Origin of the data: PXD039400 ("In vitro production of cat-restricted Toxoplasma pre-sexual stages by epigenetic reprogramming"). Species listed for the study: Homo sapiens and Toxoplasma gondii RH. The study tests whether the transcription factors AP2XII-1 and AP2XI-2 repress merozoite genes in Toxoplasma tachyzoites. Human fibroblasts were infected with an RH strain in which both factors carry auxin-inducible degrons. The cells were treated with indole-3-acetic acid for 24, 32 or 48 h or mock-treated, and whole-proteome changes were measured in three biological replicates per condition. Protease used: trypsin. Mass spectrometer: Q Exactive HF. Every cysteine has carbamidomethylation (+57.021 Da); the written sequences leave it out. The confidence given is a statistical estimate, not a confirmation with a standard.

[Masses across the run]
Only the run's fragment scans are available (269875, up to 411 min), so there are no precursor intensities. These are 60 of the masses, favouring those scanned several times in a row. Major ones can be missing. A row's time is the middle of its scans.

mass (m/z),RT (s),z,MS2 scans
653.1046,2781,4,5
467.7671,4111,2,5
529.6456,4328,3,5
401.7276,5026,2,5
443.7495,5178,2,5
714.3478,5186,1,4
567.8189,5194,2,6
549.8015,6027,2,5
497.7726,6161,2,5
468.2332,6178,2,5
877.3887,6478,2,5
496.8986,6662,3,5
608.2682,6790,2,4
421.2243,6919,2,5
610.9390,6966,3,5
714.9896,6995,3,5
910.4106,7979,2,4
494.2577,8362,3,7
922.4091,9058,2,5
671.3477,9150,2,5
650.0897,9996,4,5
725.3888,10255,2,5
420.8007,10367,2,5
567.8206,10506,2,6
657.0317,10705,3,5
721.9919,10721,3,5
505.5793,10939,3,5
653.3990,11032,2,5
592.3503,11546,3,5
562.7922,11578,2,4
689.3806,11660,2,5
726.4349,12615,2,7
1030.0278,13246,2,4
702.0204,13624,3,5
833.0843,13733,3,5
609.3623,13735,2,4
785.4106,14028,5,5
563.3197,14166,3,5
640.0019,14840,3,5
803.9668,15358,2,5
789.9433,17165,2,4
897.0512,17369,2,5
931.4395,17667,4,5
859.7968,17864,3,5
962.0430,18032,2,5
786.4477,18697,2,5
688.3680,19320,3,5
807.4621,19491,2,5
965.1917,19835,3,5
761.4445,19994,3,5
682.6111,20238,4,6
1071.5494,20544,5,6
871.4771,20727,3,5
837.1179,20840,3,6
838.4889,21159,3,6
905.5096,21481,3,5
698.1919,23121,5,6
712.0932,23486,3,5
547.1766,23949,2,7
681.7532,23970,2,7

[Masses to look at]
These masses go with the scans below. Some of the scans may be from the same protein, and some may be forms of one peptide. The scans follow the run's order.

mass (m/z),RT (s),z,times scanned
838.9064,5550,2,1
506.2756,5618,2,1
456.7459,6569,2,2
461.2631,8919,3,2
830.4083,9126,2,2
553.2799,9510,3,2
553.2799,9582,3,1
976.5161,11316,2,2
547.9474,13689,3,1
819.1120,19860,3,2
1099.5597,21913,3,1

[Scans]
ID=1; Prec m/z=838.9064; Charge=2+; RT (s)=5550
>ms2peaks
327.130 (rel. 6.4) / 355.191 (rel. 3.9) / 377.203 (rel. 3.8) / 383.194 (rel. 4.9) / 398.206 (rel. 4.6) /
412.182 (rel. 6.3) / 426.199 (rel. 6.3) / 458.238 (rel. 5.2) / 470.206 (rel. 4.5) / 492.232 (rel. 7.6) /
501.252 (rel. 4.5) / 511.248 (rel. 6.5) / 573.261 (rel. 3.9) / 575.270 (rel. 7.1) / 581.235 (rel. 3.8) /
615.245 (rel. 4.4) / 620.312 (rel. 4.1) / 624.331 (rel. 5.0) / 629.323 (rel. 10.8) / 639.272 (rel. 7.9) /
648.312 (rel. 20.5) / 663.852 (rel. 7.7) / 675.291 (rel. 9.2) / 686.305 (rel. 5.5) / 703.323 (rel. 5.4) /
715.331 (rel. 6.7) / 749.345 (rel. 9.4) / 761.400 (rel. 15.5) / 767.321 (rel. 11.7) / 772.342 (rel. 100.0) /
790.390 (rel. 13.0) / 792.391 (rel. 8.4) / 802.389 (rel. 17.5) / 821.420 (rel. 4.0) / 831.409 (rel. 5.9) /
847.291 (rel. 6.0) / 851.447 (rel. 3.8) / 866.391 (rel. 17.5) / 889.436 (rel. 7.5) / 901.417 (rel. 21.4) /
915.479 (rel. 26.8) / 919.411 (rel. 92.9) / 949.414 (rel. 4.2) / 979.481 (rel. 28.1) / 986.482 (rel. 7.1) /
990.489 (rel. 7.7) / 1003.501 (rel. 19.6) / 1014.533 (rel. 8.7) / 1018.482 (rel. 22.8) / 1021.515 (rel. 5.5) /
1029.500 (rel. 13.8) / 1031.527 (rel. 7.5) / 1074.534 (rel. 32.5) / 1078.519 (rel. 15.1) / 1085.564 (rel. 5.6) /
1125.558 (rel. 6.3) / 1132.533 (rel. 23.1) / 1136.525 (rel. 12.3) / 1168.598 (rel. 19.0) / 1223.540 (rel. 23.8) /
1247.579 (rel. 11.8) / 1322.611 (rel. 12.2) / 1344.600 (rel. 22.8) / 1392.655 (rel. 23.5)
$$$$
Proposed peptides:
- WPADQVLVQSM(ox)EEK at M+1, probability 85%
Assigned peaks:
470.206,b4
575.270,y5-CH4SO
581.235,b5-NH3
639.272,y5
703.323,y6-CH4SO
767.321,y6
792.391,b7-H2O
866.391,y7
915.479,y8-CH4SO
979.481,y8
1392.655,y12

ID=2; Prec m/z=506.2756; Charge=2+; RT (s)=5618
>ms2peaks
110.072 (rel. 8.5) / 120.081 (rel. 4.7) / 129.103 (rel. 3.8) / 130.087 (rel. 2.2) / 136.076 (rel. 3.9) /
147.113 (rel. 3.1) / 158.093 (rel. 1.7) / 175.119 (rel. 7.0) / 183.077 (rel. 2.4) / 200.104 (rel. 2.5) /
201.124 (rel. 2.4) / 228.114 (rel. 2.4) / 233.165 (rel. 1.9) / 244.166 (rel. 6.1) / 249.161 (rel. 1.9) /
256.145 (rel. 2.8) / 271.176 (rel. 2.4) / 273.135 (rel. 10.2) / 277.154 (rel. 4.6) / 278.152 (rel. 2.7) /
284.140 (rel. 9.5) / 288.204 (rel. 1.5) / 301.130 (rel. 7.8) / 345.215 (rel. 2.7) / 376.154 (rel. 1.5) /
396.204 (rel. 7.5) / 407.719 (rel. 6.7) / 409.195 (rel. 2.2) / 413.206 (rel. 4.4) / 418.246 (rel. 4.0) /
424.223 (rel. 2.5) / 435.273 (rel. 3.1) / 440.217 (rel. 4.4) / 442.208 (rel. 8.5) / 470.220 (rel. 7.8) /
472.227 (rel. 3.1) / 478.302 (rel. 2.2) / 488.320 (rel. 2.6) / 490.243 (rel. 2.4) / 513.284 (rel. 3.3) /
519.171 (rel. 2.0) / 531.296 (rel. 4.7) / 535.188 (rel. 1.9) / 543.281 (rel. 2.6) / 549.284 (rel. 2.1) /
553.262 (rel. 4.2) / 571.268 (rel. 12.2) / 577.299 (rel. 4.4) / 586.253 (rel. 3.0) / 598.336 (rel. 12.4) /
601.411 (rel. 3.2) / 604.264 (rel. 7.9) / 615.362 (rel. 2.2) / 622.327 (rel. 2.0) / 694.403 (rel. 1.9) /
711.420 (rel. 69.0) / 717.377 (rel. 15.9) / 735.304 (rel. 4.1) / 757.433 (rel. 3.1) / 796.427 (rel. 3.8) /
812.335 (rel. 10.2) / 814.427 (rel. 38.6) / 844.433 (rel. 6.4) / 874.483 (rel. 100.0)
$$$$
Proposed peptides:
- HYLYFIR, probability 99%
Assigned peaks:
110.072,immonium H
120.081,immonium F
136.076,immonium Y
158.093,y1-NH3
175.119,y1
249.161,internal-YL-CO
271.176,y2-NH3
273.135,a2
277.154,internal-YL
288.204,y2
301.130,b2
396.204,b3-H2O
418.246,y3-NH3
424.223,internal-LYF
435.273,y3
440.217,internal-YLY
598.336,y4
711.420,y5
874.483,y6
Looks chimeric with: AQPWWTPK (2+), giving y1 147.113, b2 200.104, y2 244.166, y3 345.215, y4 531.296, y5 717.377, y6 814.427

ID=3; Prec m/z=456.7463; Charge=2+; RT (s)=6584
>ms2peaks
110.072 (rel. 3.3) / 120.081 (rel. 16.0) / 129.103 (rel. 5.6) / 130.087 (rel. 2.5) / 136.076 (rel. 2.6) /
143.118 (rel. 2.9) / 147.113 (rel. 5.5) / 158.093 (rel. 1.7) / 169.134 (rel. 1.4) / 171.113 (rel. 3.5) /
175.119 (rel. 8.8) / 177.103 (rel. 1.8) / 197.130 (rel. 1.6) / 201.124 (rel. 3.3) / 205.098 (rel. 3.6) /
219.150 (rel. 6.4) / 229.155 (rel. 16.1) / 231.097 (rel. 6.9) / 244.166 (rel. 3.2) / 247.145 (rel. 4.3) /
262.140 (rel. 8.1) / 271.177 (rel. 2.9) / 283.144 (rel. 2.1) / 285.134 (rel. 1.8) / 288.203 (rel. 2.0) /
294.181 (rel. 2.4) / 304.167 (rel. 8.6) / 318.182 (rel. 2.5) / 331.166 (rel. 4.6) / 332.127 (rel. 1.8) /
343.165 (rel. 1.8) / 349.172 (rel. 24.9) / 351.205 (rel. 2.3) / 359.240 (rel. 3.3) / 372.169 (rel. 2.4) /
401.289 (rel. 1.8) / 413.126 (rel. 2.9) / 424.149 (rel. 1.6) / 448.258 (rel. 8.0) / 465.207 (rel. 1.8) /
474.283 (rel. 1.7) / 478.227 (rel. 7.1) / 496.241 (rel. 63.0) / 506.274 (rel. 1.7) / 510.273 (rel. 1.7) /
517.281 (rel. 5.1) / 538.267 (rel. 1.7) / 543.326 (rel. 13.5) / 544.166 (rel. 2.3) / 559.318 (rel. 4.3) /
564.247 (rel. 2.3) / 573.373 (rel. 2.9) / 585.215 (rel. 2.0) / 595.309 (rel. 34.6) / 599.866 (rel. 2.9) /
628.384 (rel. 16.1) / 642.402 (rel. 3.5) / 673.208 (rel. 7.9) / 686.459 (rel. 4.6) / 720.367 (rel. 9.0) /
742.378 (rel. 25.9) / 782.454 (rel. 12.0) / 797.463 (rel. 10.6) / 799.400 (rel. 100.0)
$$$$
Proposed peptides:
- LGFVFSDK, probability 99%
Assigned peaks:
120.081,immonium F
129.103,y1-H2O
130.087,y1-NH3
143.118,a2
147.113,y1
171.113,b2
177.103,internal-GF-CO
205.098,internal-GF
219.150,internal-FV-CO
247.145,internal-FV
262.140,y2
304.167,internal-GFV
318.182,b3
331.166,y3-H2O
349.172,y3
478.227,y4-H2O
496.241,y4
595.309,y5
742.378,y6
799.400,y7

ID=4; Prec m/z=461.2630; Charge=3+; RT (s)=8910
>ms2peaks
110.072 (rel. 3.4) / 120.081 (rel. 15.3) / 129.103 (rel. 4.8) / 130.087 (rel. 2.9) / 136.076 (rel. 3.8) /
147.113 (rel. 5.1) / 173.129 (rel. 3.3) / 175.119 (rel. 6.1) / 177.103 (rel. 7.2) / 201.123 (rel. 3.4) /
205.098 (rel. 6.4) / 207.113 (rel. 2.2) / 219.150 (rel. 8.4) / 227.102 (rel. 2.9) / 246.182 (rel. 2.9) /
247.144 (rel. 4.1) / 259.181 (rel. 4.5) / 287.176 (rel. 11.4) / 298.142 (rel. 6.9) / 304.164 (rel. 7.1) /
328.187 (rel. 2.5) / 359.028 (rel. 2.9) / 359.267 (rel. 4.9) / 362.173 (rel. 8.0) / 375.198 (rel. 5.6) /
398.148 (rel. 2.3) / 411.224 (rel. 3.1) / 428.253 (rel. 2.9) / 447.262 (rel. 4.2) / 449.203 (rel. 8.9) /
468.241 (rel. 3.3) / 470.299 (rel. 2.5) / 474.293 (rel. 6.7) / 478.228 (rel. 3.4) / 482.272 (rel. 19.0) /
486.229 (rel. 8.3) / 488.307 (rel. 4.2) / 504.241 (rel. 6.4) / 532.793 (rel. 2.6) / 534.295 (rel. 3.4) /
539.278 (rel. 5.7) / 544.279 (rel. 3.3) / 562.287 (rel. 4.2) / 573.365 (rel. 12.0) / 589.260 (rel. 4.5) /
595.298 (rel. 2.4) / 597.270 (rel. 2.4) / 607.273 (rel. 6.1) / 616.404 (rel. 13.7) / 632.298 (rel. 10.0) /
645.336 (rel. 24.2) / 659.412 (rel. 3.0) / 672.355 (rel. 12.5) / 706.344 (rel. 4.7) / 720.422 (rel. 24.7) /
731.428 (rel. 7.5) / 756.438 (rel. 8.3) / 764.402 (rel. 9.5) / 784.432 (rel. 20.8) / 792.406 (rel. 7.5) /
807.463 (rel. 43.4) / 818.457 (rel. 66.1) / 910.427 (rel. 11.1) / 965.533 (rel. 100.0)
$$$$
Against scan 3, the neutral mass is about 469.29 Da heavier. Shared peaks include that scan's y1. Moved by the same mass: that scan's y2 to 731.428 (y6 here), y3 to 818.457 (y7 here), y4 to 965.533 (y8 here).
Proposed peptides:
- LGFVFSDKELVK, probability 99%
Assigned peaks:
120.081,immonium F
129.103,y1-H2O
130.087,y1-NH3
147.113,y1
246.182,y2
304.164,internal-GFV
359.267,y3
449.203,internal-VFSD
470.299,y4-H2O
478.228,internal-FSDK
488.307,y4
616.404,y5
731.428,y6
818.457,y7
965.533,y8

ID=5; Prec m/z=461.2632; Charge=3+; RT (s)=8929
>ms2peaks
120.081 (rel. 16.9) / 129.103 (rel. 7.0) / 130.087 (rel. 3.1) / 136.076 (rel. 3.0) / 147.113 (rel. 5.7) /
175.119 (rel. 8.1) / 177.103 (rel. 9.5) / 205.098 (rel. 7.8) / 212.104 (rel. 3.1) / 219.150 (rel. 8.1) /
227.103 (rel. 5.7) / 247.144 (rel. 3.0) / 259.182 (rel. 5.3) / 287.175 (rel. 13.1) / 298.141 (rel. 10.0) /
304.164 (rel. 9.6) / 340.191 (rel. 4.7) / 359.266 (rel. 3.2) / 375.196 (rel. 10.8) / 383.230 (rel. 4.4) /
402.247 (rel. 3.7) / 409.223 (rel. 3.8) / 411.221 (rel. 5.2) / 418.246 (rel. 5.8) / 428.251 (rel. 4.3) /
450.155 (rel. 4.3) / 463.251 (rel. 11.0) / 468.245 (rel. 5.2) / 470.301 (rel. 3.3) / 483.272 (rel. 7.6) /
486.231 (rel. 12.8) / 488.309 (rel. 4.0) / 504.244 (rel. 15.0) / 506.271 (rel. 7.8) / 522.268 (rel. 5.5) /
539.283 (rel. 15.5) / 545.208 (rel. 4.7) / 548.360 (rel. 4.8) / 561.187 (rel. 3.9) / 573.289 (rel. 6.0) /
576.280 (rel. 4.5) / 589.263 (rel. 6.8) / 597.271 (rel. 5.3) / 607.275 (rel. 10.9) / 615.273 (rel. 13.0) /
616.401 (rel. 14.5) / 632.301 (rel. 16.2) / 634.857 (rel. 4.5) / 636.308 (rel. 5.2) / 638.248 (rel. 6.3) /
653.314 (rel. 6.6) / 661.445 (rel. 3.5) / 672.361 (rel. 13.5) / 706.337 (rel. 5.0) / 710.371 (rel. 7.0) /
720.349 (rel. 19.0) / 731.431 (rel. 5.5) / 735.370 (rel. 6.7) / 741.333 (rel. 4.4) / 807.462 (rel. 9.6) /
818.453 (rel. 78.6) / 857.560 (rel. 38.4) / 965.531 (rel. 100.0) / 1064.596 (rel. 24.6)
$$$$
Same precursor as scan 4 and at about the same time. Shared peaks include scan 4's y1, y3, y4, y5, y6, y7 and y8.
Proposed peptides:
- LGFVFSDKELVK, probability 99%
Assigned peaks:
120.081,immonium F
129.103,y1-H2O
130.087,y1-NH3
147.113,y1
304.164,internal-GFV
359.266,y3
470.301,y4-H2O
483.272,y8++
488.309,y4
616.401,y5
634.857,y11++
731.431,y6
818.453,y7
965.531,y8
1064.596,y9

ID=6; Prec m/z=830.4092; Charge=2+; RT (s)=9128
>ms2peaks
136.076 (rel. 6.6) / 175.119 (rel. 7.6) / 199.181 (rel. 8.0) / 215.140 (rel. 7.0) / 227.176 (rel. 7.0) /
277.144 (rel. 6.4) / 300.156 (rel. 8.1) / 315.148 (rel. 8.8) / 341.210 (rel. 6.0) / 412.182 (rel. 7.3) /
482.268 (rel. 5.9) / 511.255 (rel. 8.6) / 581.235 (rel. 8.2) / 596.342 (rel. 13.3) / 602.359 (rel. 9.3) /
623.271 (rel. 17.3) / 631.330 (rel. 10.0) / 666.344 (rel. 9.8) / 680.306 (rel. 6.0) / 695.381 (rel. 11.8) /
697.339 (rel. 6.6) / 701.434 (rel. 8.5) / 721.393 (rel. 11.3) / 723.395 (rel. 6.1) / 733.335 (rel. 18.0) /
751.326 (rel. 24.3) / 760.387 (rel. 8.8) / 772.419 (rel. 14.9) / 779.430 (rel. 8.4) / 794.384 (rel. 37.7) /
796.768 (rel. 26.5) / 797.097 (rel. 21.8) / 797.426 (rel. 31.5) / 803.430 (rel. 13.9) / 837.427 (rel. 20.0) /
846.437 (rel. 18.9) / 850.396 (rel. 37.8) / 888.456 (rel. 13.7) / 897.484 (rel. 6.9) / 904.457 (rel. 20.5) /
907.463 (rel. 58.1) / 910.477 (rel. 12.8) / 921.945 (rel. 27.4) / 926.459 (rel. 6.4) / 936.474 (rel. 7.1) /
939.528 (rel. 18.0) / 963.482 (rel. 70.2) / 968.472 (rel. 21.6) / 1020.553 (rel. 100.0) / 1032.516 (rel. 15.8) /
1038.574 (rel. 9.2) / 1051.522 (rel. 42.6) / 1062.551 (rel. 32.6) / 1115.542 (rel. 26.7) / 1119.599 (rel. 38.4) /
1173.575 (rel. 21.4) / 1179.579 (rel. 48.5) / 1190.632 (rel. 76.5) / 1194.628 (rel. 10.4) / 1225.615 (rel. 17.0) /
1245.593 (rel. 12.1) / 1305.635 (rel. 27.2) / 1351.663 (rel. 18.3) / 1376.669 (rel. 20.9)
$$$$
Proposed peptides:
- WPADQVLVQSMEEK, probability 99%
Assigned peaks:
412.182,internal-PADQ
511.255,internal-PADQV
581.235,b5-NH3
623.271,y5
680.306,b6-NH3
697.339,b6
751.326,y6
850.396,y7
963.482,y8
1062.551,y9
1173.575,y10-NH3
1305.635,y11
1376.669,y12

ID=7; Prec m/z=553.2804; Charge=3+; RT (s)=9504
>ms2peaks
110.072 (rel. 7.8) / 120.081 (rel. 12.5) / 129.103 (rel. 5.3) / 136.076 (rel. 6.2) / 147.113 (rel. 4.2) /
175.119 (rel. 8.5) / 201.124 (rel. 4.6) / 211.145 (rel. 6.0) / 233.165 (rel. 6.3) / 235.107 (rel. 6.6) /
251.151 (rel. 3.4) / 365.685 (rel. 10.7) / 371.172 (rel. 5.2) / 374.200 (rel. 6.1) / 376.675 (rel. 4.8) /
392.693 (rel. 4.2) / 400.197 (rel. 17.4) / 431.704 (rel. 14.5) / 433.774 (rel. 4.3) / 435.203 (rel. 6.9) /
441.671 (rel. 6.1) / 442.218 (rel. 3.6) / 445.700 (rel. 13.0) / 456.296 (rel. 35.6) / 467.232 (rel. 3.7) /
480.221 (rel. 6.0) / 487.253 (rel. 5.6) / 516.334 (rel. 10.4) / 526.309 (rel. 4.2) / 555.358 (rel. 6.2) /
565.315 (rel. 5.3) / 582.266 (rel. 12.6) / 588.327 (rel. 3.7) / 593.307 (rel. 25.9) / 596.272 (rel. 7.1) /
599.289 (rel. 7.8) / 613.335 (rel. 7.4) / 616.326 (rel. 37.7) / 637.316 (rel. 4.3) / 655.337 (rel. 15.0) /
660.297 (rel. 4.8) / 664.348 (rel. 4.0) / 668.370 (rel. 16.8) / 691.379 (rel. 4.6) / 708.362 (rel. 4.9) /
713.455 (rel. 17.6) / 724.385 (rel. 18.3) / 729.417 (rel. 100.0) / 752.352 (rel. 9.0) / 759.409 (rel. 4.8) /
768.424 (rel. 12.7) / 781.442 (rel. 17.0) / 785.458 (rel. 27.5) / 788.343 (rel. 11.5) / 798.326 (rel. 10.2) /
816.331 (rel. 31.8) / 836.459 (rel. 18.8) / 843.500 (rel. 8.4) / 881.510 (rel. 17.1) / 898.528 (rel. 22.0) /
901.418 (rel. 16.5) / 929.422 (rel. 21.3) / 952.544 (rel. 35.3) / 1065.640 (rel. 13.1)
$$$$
Proposed peptides:
- YRDFM(ox)SLLCPIAR, probability 99%
Assigned peaks:
120.081,immonium F
136.076,immonium Y
175.119,y1
435.203,b3
456.296,y4
582.266,b4
599.289,y5-NH3
616.326,y5
729.417,y6
788.343,a6
798.326,b6-H2O
816.331,b6
929.422,b7

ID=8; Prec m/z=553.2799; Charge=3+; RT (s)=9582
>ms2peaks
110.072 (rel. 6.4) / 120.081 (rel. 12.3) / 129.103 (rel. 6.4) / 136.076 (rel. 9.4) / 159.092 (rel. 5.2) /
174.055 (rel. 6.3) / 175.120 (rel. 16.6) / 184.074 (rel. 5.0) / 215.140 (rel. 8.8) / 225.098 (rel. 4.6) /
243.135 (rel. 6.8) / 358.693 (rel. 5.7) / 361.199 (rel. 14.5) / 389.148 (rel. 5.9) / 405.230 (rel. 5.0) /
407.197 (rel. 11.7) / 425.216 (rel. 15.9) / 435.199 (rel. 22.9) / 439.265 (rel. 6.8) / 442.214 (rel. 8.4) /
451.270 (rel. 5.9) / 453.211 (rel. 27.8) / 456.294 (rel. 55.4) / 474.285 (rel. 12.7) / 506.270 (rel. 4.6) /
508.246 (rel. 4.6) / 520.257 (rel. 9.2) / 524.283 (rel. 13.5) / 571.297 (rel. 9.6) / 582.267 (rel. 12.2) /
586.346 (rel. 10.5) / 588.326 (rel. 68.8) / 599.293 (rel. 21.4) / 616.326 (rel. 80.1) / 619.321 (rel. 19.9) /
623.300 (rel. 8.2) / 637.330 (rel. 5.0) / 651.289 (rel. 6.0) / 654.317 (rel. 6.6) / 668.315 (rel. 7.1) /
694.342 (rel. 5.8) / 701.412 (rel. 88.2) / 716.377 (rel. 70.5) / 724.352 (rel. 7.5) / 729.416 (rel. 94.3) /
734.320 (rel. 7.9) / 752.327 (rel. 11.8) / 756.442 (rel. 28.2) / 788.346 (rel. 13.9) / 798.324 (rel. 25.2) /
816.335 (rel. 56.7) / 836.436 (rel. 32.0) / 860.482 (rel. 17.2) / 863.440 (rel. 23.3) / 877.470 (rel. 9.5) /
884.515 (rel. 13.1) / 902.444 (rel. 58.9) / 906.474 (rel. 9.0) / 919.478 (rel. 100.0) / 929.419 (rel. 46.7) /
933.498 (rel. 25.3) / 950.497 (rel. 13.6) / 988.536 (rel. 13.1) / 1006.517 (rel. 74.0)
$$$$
The same precursor as scan 7. Shared peaks include scan 7's b3, b4, b6, b7, y1, y4, y5 and y6.
Proposed peptides:
- YRDFM(ox)SLLCPIAR, probability 99%
Assigned peaks:
120.081,immonium F
136.076,immonium Y
175.120,y1
435.199,b3
439.265,y4-NH3
442.214,internal-CPIA
456.294,y4
582.267,b4
599.293,y5-NH3
616.326,y5
729.416,y6
788.346,a6
798.324,b6-H2O
816.335,b6
929.419,b7

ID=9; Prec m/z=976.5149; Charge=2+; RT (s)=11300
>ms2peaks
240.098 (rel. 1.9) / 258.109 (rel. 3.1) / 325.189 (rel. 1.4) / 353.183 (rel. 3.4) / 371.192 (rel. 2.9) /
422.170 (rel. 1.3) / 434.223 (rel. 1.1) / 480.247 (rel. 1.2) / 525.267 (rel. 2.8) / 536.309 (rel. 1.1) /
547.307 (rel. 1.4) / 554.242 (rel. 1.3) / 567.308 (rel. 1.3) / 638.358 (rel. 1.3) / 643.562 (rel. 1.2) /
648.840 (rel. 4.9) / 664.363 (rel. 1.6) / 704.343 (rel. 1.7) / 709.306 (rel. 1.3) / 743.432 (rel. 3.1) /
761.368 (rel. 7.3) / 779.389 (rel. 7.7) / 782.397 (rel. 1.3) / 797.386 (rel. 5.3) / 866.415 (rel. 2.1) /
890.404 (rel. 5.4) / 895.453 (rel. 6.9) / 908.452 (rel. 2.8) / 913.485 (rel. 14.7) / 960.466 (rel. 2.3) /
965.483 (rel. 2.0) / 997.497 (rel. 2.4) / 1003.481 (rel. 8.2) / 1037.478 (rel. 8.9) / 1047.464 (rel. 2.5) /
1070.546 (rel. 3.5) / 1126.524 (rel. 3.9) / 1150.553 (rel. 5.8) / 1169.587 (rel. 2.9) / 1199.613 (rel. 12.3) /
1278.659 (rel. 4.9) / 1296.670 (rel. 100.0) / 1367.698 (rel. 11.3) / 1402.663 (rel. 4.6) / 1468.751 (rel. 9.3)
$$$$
Proposed peptides:
- EQLLTAPPVLEGADEELK, probability 99%
Assigned peaks:
240.098,b2-H2O
258.109,b2
353.183,b3-H2O
371.192,b3
536.309,internal-PPVLE
567.308,b5-H2O
638.358,b6-H2O
648.840,y12++
704.343,y6
761.368,y7
890.404,y8
1003.481,y9
1199.613,y11
1278.659,y12-H2O
1296.670,y12
1367.698,y13
1468.751,y14

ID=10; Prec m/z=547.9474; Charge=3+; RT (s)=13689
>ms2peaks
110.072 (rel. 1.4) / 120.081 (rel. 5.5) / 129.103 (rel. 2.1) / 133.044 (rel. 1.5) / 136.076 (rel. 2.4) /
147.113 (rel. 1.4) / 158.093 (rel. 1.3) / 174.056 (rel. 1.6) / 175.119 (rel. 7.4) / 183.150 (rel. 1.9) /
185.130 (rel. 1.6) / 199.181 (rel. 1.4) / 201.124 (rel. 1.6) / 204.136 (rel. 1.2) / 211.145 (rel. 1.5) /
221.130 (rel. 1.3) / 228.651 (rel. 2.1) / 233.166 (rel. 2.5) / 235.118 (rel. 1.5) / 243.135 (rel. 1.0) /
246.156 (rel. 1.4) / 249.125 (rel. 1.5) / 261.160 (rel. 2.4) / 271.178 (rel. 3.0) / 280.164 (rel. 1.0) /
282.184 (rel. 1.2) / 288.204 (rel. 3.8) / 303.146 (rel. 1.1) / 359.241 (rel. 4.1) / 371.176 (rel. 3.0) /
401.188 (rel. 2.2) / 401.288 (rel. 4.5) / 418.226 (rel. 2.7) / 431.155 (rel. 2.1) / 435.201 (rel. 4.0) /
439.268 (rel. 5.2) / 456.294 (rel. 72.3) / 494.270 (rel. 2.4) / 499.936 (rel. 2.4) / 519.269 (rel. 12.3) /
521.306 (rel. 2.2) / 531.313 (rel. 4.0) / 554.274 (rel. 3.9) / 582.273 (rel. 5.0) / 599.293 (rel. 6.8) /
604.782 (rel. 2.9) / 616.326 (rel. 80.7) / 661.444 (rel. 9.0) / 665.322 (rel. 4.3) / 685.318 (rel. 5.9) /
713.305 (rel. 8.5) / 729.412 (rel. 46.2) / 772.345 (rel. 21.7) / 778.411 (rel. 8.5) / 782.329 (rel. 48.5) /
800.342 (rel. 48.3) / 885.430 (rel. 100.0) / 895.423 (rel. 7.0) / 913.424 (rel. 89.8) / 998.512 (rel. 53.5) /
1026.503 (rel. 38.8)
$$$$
Against scan 8, this peptide measures about 16.00 Da lighter. Shared peaks include scan 8's b3, b4, y1, y4, y5 and y6. Moved by the same mass: that scan's b6 to 800.342, b7 to 913.424.
Proposed peptides:
- YRDFMSLLCPIAR, probability 99%
Assigned peaks:
120.081,immonium F
133.044,immonium C(cam)
136.076,immonium Y
158.093,y1-NH3
175.119,y1
183.150,internal-PI-CO
185.130,internal-IA
201.124,internal-SL
211.145,internal-PI
228.651,y4++
246.156,y2
282.184,internal-PIA
303.146,b2-NH3
359.241,y3
371.176,internal-LCP
435.201,b3
439.268,y4-NH3
456.294,y4
554.274,a4
582.273,b4
599.293,y5-NH3
616.326,y5
685.318,a5
713.305,b5
729.412,y6
772.345,a6
782.329,b6-H2O
800.342,b6
885.430,a7
895.423,b7-H2O
913.424,b7
998.512,a8
1026.503,b8

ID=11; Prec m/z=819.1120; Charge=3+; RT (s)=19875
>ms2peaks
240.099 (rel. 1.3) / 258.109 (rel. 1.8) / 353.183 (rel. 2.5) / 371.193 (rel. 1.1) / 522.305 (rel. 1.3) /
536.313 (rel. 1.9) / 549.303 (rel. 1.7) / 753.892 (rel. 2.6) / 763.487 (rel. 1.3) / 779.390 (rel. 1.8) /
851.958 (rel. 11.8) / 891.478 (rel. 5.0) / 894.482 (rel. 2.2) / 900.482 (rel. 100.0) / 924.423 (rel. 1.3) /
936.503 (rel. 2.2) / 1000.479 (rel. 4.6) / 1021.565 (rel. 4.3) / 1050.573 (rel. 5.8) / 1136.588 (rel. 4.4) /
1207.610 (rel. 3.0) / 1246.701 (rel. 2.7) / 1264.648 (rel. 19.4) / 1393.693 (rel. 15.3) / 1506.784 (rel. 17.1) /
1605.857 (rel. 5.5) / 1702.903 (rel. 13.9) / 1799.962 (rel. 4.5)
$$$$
Against scan 9, the neutral mass is about 503.30 Da heavier. Recurring here: that scan's b2 and b3. Moved by the same mass: that scan's y7 to 1264.648 (y11 here), y8 to 1393.693 (y12 here), y9 to 1506.784 (y13 here), y11 to 1702.903 (y15 here), y12 to 1799.962 (y16 here).
Proposed peptides:
- EQLLTAPPVLEGADEELKSFLR, probability 99%
Assigned peaks:
240.099,b2-H2O
258.109,b2
353.183,b3-H2O
371.193,b3
522.305,y4
753.892,y13++
763.487,y6
851.958,y15++
891.478,y16-H2O++
900.482,y16++
1021.565,y8
1136.588,y9
1207.610,y10
1264.648,y11
1393.693,y12
1506.784,y13
1605.857,y14
1702.903,y15
1799.962,y16

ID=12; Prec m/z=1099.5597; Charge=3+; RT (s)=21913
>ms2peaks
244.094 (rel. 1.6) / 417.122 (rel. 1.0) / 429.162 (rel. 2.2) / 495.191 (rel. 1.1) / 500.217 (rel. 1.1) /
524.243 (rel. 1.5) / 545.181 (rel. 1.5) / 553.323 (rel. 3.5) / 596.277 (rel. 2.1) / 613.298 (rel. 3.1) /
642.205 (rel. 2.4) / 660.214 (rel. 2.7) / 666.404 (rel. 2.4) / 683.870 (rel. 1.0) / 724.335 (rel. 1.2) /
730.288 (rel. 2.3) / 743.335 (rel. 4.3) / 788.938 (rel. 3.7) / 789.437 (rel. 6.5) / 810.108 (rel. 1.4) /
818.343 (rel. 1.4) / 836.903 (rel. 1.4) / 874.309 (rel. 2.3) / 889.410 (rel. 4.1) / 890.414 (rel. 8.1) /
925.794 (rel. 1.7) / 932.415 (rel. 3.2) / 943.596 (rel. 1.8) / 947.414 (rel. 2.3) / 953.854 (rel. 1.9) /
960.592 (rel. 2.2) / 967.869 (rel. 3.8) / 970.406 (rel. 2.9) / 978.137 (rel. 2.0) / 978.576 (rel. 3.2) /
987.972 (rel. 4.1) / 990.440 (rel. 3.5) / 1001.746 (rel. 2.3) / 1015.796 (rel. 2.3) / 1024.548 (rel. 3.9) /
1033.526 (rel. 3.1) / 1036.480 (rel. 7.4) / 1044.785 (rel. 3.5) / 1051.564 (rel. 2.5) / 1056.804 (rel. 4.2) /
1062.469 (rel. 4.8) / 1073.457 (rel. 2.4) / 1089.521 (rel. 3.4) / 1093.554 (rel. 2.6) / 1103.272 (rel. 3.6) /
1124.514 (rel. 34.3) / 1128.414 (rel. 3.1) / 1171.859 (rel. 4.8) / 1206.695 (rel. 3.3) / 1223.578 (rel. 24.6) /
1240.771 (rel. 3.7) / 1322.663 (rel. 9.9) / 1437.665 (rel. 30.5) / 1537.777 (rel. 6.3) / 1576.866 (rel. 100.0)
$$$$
Proposed peptides:
- ETESITAEM(ox)AVAQETIPICEVAQLLHQLR, probability 90%
Assigned peaks:
429.162,b4-H2O
500.217,internal-PICE
553.323,y4
666.404,y5
683.870,y11++
788.938,y13++
789.437,y13++ M+1
978.576,y8
1024.548,y17++
1051.564,y18-NH3++
1093.554,parent-H2O+++
1206.695,y10
1576.866,y13

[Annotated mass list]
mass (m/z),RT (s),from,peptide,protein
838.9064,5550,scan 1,WPADQVLVQSM(ox)EEK at M+1,Putative 26s proteasome regulatory complex subunit (A0A7J6KAN1)
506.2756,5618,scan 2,HYLYFIR,Putative 26s proteasome regulatory complex subunit (A0A7J6KAN1)
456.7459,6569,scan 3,LGFVFSDK,Putative 26s proteasome regulatory complex subunit (A0A7J6KAN1)
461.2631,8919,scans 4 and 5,LGFVFSDKELVK,Putative 26s proteasome regulatory complex subunit (A0A7J6KAN1)
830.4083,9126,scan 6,WPADQVLVQSMEEK,Putative 26s proteasome regulatory complex subunit (A0A7J6KAN1)
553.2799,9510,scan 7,YRDFM(ox)SLLCPIAR,Putative 26s proteasome regulatory complex subunit (A0A7J6KAN1)
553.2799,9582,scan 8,YRDFM(ox)SLLCPIAR,Putative 26s proteasome regulatory complex subunit (A0A7J6KAN1)
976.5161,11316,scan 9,EQLLTAPPVLEGADEELK,Putative 26s proteasome regulatory complex subunit (A0A7J6KAN1)
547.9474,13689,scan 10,YRDFMSLLCPIAR,Putative 26s proteasome regulatory complex subunit (A0A7J6KAN1)
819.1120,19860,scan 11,EQLLTAPPVLEGADEELKSFLR,Putative 26s proteasome regulatory complex subunit (A0A7J6KAN1)
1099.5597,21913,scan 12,ETESITAEM(ox)AVAQETIPICEVAQLLHQLR,Putative 26s proteasome regulatory complex subunit (A0A7J6KAN1)

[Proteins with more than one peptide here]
- Scans 1, 2, 3, 4, 5, 6, 7, 8, 9, 10, 11 and 12: 8 peptides of Putative 26s proteasome regulatory complex subunit (TGRH88_032270, A0A7J6KAN1, Toxoplasma gondii). These scans cover residues 28-56, 93-106, 177-188, 268-289, 296-308 and 319-325 of its 417 residues.